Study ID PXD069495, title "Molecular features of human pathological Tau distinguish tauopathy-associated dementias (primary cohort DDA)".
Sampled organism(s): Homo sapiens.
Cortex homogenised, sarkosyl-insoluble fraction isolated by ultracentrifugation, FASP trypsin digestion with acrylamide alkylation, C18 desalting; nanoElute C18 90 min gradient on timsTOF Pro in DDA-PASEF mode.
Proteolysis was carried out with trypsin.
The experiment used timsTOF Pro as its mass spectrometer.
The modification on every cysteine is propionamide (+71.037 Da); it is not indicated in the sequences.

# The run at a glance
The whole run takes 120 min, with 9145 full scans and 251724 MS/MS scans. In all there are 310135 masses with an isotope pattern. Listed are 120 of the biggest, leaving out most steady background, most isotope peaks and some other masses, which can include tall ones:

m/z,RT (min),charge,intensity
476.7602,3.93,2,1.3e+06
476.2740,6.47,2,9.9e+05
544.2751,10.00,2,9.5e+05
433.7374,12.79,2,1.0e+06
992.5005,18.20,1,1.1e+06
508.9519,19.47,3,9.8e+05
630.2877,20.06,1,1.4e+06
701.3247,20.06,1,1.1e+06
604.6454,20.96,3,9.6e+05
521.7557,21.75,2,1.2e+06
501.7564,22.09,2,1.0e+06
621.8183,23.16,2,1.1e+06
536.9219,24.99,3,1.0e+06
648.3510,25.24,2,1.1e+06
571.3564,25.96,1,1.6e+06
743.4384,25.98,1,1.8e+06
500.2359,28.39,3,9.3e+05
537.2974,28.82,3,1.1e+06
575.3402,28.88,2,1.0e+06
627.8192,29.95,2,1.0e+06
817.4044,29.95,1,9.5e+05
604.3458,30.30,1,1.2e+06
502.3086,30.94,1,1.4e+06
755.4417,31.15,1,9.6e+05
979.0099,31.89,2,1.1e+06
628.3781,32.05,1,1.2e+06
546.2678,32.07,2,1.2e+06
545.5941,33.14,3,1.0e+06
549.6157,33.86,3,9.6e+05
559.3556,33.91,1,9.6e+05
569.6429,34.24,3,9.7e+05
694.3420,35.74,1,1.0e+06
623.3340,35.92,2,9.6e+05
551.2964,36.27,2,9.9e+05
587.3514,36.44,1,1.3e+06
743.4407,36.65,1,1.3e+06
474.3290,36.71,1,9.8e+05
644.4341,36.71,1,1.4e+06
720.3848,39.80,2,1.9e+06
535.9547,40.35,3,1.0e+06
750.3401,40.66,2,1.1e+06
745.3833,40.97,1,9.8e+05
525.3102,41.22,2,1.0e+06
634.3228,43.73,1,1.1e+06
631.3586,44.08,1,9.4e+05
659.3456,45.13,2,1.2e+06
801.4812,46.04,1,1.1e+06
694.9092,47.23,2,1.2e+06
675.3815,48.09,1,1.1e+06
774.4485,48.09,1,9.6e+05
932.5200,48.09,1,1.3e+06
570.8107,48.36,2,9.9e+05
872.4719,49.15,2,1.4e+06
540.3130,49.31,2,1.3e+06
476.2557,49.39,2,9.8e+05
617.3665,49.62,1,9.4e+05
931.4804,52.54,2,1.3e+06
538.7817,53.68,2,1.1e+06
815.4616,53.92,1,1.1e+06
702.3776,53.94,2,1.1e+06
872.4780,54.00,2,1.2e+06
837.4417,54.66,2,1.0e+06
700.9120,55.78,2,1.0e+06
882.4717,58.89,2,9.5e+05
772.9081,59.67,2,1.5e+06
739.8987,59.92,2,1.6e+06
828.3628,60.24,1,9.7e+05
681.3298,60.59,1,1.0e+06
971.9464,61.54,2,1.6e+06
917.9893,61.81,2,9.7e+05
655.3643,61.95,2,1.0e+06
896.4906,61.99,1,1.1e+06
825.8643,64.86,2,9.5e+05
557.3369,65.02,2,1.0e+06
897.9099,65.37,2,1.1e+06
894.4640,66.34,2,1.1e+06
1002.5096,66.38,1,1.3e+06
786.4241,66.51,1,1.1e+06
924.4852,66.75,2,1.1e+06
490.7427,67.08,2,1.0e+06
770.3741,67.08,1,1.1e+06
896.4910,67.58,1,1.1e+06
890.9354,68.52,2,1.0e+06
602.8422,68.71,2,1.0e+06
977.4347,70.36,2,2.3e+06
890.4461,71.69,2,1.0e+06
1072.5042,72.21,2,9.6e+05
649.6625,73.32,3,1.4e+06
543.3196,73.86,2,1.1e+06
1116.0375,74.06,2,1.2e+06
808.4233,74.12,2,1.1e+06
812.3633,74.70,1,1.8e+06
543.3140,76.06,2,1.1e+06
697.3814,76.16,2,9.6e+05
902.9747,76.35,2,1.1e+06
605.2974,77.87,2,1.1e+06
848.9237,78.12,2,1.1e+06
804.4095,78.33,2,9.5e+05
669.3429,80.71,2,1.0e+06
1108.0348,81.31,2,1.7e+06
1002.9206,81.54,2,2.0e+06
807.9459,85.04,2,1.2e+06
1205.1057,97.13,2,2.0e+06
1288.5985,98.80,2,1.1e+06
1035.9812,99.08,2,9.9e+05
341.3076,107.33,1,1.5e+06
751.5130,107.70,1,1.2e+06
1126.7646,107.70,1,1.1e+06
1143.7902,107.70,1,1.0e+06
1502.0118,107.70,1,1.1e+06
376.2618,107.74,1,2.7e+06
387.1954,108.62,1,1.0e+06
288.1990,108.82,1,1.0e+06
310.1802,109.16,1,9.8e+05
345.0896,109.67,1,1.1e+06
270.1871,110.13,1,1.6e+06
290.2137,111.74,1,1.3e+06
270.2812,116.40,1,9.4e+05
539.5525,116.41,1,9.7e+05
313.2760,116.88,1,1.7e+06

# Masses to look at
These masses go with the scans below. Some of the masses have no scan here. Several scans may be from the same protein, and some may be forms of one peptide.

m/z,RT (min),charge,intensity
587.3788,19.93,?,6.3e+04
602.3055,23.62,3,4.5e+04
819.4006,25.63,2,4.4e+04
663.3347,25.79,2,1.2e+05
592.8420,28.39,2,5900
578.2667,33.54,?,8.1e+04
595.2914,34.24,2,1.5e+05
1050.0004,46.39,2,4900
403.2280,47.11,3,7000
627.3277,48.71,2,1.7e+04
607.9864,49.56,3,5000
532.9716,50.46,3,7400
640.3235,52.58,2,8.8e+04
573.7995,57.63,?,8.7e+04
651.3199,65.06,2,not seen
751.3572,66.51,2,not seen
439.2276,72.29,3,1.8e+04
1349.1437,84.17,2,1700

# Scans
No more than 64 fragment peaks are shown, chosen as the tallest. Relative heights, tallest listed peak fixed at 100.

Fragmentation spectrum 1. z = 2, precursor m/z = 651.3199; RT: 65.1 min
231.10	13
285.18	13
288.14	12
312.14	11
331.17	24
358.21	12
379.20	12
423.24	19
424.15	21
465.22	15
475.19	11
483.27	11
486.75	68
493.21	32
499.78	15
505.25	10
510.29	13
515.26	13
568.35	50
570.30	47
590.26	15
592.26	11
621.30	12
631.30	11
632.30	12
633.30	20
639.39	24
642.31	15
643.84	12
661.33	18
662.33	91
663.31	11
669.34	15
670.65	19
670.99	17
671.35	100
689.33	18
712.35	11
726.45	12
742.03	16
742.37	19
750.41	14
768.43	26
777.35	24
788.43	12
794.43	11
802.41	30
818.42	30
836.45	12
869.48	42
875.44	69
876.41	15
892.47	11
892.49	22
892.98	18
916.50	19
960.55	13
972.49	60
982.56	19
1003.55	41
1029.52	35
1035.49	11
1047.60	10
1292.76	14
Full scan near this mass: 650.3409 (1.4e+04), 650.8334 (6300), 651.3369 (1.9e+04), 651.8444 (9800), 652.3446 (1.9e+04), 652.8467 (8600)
Peptide call: AGSGGPGFTFTFR
Estimated probability: 0.99
Interpreted peaks: 312.14 = b5-H2O+, 423.24 = y3+, 486.75 = y8++, 515.26 = y9++, 570.30 = y4+, 642.31 = prec-H2O++, 671.35 = y5+, 818.42 = y6+, 875.44 = y7+, 972.49 = y8+, 1029.52 = y9+

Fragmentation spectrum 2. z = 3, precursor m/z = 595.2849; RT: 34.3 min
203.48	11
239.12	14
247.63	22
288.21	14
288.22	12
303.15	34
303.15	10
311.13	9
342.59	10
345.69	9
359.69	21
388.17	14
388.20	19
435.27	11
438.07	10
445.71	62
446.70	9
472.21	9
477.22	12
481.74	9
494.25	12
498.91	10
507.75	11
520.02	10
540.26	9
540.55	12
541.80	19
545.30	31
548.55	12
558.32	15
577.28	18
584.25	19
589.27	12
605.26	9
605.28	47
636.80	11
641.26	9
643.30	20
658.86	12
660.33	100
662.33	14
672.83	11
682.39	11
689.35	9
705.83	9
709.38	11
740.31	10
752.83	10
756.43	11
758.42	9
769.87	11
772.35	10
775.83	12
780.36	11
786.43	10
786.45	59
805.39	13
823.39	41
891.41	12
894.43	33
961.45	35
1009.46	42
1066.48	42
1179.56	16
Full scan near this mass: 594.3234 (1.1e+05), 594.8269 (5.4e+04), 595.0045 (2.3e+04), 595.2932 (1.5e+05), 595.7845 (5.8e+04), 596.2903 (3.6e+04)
Peptide call: no reliable match

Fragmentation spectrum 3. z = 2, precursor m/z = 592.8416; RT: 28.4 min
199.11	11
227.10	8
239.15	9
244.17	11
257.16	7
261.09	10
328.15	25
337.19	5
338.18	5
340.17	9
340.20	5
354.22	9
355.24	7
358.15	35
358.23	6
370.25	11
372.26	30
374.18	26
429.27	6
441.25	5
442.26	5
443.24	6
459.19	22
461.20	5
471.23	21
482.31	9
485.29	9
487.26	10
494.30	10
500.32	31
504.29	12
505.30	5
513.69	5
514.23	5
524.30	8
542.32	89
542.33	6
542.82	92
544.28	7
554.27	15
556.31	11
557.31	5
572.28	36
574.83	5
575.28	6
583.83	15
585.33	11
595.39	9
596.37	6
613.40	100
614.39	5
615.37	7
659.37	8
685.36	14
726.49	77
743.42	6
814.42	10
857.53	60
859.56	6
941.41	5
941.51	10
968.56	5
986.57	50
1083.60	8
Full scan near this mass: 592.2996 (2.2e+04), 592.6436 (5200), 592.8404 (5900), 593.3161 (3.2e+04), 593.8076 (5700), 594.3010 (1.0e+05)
Peptide call: TPEMIIQKPK
Estimated probability: 0.99
Interpreted peaks: 199.11 = b2+, 227.10 = int PE, 244.17 = y2+, 257.16 = int QK, 261.09 = int EM, 328.15 = b3+, 355.24 = y3-NH3+, 358.15 = int PEM, 370.25 = int IQK, 372.26 = y3+, 374.18 = int EMI, 429.27 = y7++, 459.19 = b4+, 471.23 = int PEMI, 482.31 = y4-H2O+, 487.26 = int EMII, 500.32 = y4+, 542.32 = y9++, 542.82 = y9++ M+1, 544.28 = a5+, 554.27 = b5-H2O+, 572.28 = b5+, 583.83 = prec-H2O++, 596.37 = y5-NH3+, 613.40 = y5+, 685.36 = b6+, 726.49 = y6+, 857.53 = y7+, 941.51 = b8+, 968.56 = y8-H2O+, 986.57 = y8+

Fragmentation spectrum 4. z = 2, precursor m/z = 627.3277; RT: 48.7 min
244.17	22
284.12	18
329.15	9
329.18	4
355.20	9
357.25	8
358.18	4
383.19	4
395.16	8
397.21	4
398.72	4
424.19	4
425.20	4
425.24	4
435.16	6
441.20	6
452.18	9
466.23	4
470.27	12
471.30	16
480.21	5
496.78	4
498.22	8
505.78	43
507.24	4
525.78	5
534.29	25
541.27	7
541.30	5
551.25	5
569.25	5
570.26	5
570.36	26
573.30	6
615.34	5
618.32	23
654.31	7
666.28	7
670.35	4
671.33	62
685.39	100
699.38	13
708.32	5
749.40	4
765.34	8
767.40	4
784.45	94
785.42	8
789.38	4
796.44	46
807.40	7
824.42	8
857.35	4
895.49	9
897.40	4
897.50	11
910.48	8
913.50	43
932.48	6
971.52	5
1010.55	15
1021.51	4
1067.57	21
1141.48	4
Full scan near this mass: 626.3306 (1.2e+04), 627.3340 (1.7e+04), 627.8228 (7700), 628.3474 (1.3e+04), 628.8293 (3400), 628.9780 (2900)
Peptide call: GEGPEVDVNLPK
Estimated probability: 0.99
Interpreted peaks: 244.17 = y2+, 284.12 = int EGP, 329.15 = int DVN, 357.25 = y3+, 383.19 = int GPEV, 441.20 = int PEVD, 452.18 = b5-H2O+, 471.30 = y4+, 496.78 = y9-H2O++, 505.78 = y9++, 525.78 = y10-NH3++, 534.29 = y10++, 551.25 = b6-H2O+, 570.36 = y5+, 618.32 = prec-H2O++, 654.31 = int PEVDVN, 666.28 = b7-H2O+, 685.39 = y6+, 765.34 = b8-H2O+, 895.49 = y8-H2O+, 897.40 = b9+, 913.50 = y8+, 1010.55 = y9+, 1067.57 = y10+

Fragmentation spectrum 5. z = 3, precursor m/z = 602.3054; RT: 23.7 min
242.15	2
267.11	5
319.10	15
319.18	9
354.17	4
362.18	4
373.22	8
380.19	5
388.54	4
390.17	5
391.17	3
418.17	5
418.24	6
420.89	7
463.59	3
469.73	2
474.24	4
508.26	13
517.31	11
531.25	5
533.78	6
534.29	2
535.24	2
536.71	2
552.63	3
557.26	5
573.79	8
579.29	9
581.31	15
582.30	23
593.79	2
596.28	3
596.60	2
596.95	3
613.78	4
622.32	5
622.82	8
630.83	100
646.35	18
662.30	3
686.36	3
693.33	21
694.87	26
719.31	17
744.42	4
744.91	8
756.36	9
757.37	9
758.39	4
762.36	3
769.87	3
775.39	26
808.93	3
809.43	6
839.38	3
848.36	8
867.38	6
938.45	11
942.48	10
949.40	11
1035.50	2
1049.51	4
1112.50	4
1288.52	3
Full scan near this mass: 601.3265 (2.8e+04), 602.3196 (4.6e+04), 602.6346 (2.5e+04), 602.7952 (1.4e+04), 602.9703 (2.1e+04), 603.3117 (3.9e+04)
Peptide call: no peptide assigned

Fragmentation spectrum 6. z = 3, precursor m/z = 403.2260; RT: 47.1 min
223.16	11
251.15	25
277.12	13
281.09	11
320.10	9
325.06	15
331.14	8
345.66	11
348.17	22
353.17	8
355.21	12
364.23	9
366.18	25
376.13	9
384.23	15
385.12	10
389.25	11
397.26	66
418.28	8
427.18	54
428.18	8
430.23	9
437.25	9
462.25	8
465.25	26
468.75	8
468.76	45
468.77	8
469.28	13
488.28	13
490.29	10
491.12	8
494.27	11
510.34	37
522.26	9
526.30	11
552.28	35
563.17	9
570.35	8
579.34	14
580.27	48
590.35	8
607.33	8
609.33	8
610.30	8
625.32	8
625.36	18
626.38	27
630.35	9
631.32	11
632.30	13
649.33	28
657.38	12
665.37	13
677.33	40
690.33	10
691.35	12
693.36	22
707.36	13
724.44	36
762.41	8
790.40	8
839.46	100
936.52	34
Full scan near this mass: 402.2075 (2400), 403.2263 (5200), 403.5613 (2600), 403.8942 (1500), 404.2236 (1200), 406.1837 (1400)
Peptide call: VTAPDVDLHLK
Estimated probability: 0.95
Interpreted peaks: 366.18 = int DLH, 397.26 = y3+, 427.18 = int PDVD, 465.25 = int VDLH, 468.76 = y8++, 510.34 = y4+, 625.36 = y5+, 677.33 = int PDVDLH, 724.44 = y6+, 839.46 = y7+, 936.52 = y8+

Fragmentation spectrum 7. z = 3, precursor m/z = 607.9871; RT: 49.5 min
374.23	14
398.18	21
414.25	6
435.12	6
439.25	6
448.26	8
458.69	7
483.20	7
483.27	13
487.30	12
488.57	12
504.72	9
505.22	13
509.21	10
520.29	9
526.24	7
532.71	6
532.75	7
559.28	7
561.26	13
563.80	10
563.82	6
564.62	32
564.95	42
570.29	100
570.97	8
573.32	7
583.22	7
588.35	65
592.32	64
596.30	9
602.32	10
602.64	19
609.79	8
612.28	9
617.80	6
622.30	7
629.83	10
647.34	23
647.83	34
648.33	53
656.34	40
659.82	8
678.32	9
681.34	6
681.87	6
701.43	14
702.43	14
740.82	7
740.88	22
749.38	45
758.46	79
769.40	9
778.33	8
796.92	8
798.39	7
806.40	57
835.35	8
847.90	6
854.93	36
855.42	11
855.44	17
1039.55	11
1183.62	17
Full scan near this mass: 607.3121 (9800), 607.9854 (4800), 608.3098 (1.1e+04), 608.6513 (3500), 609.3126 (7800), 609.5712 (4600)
Peptide call: LPNWQGSGSHGLTIAQR
Estimated probability: 0.99
Interpreted peaks: 398.18 = int PNW, 439.25 = y8-H2O++, 448.26 = y8++, 487.30 = y4+, 520.29 = y10++, 532.75 = b10++, 561.26 = b11++, 563.80 = y11++, 570.29 = y16+++, 588.35 = y5+, 592.32 = y12++, 617.80 = b12++, 622.30 = b5-NH3+, 647.34 = y13-H2O++, 647.83 = y13-NH3++, 648.33 = y13-NH3++ M+1, 656.34 = y13++, 659.82 = b13-NH3++, 701.43 = y6+, 740.88 = y14-NH3++, 749.38 = y14++, 758.46 = y7+, 806.40 = y15++, 854.93 = y16++, 1039.55 = y10+, 1183.62 = y12+

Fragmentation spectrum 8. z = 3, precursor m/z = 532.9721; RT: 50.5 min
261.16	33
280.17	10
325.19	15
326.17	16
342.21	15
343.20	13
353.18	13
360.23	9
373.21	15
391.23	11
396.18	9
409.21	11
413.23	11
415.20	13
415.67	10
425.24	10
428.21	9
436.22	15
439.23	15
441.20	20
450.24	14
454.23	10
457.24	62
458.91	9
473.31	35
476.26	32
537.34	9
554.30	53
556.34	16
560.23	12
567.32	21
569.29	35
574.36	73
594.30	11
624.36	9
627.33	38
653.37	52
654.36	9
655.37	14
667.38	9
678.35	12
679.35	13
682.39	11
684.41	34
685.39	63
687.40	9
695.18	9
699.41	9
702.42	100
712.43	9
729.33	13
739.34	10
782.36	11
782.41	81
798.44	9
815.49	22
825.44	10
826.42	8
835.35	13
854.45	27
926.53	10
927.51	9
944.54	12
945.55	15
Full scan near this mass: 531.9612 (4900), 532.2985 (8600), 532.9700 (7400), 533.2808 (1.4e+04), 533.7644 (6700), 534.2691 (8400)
Peptide call: NVKDPVEIQTLVNK
Estimated probability: 0.99
Interpreted peaks: 261.16 = y2+, 325.19 = b3-NH3+, 326.17 = int PVE, 342.21 = b3+, 343.20 = y3-NH3+, 439.23 = b4-H2O+, 441.20 = int DPVE, 457.24 = b4+, 473.31 = y4+, 554.30 = b5+, 556.34 = y5-H2O+, 567.32 = int PVEIQ, 574.36 = y5+, 653.37 = b6+, 684.41 = y6-H2O+, 685.39 = y6-NH3+, 702.42 = y6+, 782.41 = b7+, 815.49 = y7+, 926.53 = y8-H2O+, 927.51 = y8-NH3+, 944.54 = y8+

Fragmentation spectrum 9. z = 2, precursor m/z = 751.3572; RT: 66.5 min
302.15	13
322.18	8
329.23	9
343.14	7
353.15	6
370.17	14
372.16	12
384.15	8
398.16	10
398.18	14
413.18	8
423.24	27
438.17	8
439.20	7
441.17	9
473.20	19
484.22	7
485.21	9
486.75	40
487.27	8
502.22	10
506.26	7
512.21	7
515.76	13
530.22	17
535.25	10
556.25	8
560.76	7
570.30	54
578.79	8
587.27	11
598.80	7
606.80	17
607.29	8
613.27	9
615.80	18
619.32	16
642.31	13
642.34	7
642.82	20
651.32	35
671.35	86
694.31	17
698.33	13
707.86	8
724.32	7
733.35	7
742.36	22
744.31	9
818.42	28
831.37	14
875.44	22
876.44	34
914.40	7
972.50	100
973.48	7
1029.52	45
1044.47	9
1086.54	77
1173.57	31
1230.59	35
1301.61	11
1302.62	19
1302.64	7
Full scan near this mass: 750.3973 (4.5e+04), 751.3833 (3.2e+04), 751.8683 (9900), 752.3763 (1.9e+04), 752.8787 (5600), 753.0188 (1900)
Against scan 1, this peptide measures about 200.07 Da heavier. The peaks in common include scan 1's y3+, y4+, y5+, y6+, y7+, y8+, y8++ and y9+.
Peptide call: AEAGSGGPGFTFTFR
Estimated probability: 0.99
Interpreted peaks: 322.18 = y2+, 398.16 = b5-H2O+, 423.24 = y3+, 473.20 = b6+, 486.75 = y8++, 506.26 = y9-H2O++, 512.21 = b7-H2O+, 530.22 = b7+, 535.25 = y10-NH3++, 570.30 = y4+, 607.29 = y12-NH3++, 615.80 = y12++, 642.31 = y13-H2O++, 642.82 = y13-H2O++ M+1, 651.32 = y13++, 671.35 = y5+, 742.36 = prec-H2O++, 818.42 = y6+, 831.37 = b10+, 875.44 = y7+, 914.40 = b11-H2O+, 972.50 = y8+, 1029.52 = y9+, 1086.54 = y10+, 1173.57 = y11+, 1230.59 = y12+

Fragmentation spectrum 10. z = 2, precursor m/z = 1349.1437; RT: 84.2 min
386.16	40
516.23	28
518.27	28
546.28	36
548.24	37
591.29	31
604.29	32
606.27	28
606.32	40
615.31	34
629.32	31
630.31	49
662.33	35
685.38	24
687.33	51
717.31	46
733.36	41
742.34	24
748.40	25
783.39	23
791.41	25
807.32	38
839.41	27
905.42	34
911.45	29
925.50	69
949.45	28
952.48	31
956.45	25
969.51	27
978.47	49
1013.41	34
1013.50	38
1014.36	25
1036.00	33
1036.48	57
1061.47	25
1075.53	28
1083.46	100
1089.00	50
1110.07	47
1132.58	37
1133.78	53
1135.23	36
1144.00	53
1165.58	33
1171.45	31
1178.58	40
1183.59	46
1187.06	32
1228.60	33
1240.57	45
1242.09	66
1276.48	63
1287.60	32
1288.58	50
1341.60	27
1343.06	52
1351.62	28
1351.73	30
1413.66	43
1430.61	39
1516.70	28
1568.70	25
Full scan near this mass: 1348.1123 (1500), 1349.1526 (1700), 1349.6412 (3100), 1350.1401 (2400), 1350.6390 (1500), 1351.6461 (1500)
Peptide call: LEGDLTGPSVDVEVPDVELECPDAK
Estimated probability: 0.60
Runners-up: CEAPAAAPEVSEEPRCPRAACQAK [0.15]
Interpreted peaks for the leading candidate: 629.32 = b6+, 783.39 = b8+, 905.42 = y16-H2O++, 949.45 = y17-NH3++, 1165.58 = b12-H2O+, 1183.59 = b12+

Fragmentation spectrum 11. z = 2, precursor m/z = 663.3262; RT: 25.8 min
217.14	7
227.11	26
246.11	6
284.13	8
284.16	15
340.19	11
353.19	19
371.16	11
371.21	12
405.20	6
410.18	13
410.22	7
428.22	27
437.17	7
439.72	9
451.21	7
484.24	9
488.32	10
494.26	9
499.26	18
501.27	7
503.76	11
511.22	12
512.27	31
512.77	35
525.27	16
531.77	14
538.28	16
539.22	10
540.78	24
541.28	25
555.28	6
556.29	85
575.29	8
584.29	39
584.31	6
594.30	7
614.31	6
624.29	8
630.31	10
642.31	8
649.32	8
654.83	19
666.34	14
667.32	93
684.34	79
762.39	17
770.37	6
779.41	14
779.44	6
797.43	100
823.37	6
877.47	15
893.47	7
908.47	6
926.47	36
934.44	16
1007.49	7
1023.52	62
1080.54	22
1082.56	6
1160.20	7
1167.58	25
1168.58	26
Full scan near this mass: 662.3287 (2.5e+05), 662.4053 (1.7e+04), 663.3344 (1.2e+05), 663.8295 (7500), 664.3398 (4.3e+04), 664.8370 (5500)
Peptide call: SASGPELQGAGHSK
Estimated probability: 0.99
Interpreted peaks: 246.11 = b3+, 284.13 = int GPE, 340.19 = int PEL, 353.19 = y3-H2O+, 371.16 = int SGPE, 371.21 = y3+, 410.22 = y4-H2O+, 428.22 = y4+, 499.26 = y5+, 503.76 = y10-NH3++, 511.22 = b6-H2O+, 512.27 = y10++, 512.77 = y10++ M+1, 525.27 = int PELQG, 531.77 = y11-H2O++, 538.28 = y6-H2O+, 540.78 = y11++, 541.28 = y11++ M+1, 556.29 = y6+, 575.29 = y12-H2O++, 584.29 = y12++, 624.29 = b7-H2O+, 642.31 = b7+, 666.34 = y7-H2O+, 667.32 = y7-NH3+, 684.34 = y7+, 770.37 = b8+, 779.41 = y8-H2O+, 797.43 = y8+, 908.47 = y9-H2O+, 926.47 = y9+, 1023.52 = y10+, 1080.54 = y11+, 1167.58 = y12+, 1168.58 = y12+ M+1

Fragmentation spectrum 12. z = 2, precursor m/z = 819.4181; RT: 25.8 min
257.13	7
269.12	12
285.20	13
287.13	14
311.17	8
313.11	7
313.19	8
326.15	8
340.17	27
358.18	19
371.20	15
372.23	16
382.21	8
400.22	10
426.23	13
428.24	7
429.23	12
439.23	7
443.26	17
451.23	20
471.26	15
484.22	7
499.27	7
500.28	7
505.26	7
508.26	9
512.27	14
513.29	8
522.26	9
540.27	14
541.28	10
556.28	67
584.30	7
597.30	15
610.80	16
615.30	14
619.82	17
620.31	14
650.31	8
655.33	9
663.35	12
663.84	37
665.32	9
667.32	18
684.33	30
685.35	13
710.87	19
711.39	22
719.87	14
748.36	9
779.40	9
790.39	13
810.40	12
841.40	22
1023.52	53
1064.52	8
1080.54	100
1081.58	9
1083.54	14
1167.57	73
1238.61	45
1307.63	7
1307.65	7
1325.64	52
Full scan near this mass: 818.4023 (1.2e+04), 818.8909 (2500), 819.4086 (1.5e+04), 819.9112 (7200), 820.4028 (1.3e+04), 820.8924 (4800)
Against scan 11, this peptide measures about 312.18 Da heavier. Shared peaks include scan 11's y5+, y6+, y7+, y10+, y10++, y11+, y12+ and y12++.
Peptide call: AGAISASGPELQGAGHSK
Estimated probability: 0.99
Interpreted peaks: 313.19 = b4+, 371.20 = y3+, 382.21 = b5-H2O+, 400.22 = b5+, 443.26 = a6+, 471.26 = b6+, 499.27 = y5+, 512.27 = y10++, 540.27 = b7-H2O+, 556.28 = y6+, 584.30 = y12++, 597.30 = b8-H2O+, 610.80 = y13-H2O++, 615.30 = b8+, 619.82 = y13++, 667.32 = y7-NH3+, 684.33 = y7+, 710.87 = y15-H2O++, 719.87 = y15++, 810.40 = prec-H2O++, 841.40 = b10+, 1023.52 = y10+, 1064.52 = b12-H2O+, 1080.54 = y11+, 1167.57 = y12+, 1238.61 = y13+, 1307.63 = y14-H2O+, 1325.64 = y14+

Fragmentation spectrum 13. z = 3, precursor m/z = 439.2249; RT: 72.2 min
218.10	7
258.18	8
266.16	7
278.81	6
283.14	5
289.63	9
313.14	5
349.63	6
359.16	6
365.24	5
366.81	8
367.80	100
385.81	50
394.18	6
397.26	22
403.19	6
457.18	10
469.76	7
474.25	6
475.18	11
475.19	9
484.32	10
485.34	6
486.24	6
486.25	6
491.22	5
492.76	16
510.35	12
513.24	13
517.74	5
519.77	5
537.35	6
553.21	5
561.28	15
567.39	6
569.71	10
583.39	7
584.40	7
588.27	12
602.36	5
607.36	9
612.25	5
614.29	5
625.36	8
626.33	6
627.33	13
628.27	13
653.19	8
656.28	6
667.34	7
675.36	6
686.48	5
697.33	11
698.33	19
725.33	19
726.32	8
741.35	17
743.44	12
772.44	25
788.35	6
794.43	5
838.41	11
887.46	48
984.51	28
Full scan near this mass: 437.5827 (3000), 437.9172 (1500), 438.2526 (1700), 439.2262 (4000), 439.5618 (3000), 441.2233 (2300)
Peptide call: ISMPDFDLHLK
Estimated probability: 0.90
Interpreted peaks: 397.26 = y3+, 491.22 = int DFDL, 492.76 = y8++, 510.35 = y4+, 588.27 = int PDFDL, 607.36 = y5-H2O+, 625.36 = y5+, 725.33 = int PDFDLH, 772.44 = y6+, 887.46 = y7+, 984.51 = y8+

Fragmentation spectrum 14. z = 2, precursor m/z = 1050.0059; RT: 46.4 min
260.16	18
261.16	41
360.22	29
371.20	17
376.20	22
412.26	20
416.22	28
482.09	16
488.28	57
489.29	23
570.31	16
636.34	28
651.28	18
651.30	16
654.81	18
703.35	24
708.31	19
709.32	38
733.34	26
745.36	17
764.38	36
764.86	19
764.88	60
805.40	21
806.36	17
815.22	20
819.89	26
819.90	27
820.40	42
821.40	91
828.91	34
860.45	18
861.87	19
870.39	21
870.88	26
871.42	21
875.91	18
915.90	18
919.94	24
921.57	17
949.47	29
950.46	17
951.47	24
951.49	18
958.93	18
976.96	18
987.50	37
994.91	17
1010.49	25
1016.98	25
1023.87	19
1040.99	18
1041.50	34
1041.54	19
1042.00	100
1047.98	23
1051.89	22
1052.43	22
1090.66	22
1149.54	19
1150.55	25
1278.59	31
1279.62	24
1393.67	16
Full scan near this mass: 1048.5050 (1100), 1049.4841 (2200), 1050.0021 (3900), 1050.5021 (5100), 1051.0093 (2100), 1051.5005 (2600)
Peptide call: AELEQHLEQEQEFQVNK
Estimated probability: 0.99
Interpreted peaks: 261.16 = y2+, 360.22 = y3+, 488.28 = y4+, 764.38 = y6+, 764.88 = y12++, 806.36 = b13++, 819.90 = y13-H2O++, 820.40 = y13-NH3++, 821.40 = b7+, 828.91 = y13++, 861.87 = b14-NH3++, 870.39 = b14++, 870.88 = b14++ M+1, 919.94 = b15++, 950.46 = b8+, 976.96 = b16++, 1040.99 = prec-H2O++, 1041.50 = prec-NH3++, 1149.54 = y9+, 1278.59 = y10+

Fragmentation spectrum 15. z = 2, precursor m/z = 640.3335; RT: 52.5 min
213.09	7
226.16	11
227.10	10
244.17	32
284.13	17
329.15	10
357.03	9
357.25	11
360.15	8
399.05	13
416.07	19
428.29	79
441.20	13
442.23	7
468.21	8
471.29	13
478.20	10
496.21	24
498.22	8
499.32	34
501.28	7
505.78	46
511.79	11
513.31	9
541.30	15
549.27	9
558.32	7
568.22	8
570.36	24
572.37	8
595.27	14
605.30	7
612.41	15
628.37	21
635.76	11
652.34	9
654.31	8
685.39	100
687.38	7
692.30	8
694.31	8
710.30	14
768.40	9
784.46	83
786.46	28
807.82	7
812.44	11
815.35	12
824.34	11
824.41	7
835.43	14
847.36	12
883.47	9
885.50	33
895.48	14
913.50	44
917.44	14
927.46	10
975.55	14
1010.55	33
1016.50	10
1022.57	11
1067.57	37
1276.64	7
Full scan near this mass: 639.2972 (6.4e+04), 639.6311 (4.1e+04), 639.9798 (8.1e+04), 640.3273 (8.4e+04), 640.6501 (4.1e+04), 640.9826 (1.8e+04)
Against scan 4, the neutral mass is about 26.01 Da heavier. Recurring here: scan 4's y3+, y4+, y5+, y6+, y8+, y9+, y9++ and y10+.
Peptide call: (+26.02)-GEGPEVDVNLPK
Estimated probability: 0.85
Interpreted peaks: 213.09 = b2+, 226.16 = y2-H2O+, 227.10 = int PE, 244.17 = y2+, 284.13 = int EGP, 329.15 = int DVN, 357.25 = y3+, 441.20 = int PEVD, 471.29 = y4+, 478.20 = b5-H2O+, 496.21 = b5+, 505.78 = y9++, 570.36 = y5+, 595.27 = b6+, 654.31 = int PEVDVN, 685.39 = y6+, 710.30 = b7+, 784.46 = y7+, 895.48 = y8-H2O+, 913.50 = y8+, 1010.55 = y9+, 1067.57 = y10+

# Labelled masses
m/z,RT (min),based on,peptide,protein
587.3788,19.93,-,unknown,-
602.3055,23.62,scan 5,unknown,-
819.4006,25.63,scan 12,AGAISASGPELQGAGHSK,AHNAK
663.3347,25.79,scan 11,SASGPELQGAGHSK,AHNAK
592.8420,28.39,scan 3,TPEMIIQKPK,AHNAK
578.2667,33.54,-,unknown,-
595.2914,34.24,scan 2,unknown,-
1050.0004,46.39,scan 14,AELEQHLEQEQEFQVNK,CCDC6
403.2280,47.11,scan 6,VTAPDVDLHLK,AHNAK
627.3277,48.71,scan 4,GEGPEVDVNLPK,AHNAK
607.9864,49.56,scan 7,LPNWQGSGSHGLTIAQR,AHNAK
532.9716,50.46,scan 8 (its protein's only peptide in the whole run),NVKDPVEIQTLVNK,LYRM4 (rests on one peptide)
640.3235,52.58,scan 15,(+26.02)-GEGPEVDVNLPK,AHNAK
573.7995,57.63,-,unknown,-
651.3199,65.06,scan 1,AGSGGPGFTFTFR,DNAJB2
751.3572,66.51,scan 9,AEAGSGGPGFTFTFR,DNAJB2
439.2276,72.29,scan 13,ISMPDFDLHLK,AHNAK
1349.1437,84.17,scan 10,LEGDLTGPSVDVEVPDVELECPDAK (uncertain),"AHNAK, if the peptide is right"

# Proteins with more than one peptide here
- Scans 1 and 9: 2 peptides of DnaJ homolog subfamily B member 2 (DNAJB2, P25686). These scans cover residues 83-97 of its 324 residues.
- Scans 3, 4, 6, 7, 11, 12, 13 and 15: 7 peptides of Neuroblast differentiation-associated protein AHNAK (AHNAK, Q09666). These scans cover residues 12-28, 226-243, 490-499, 1141-1152, 2579-2589 and 4916-4926 of its 5890 residues. Scan 10 may belong here too.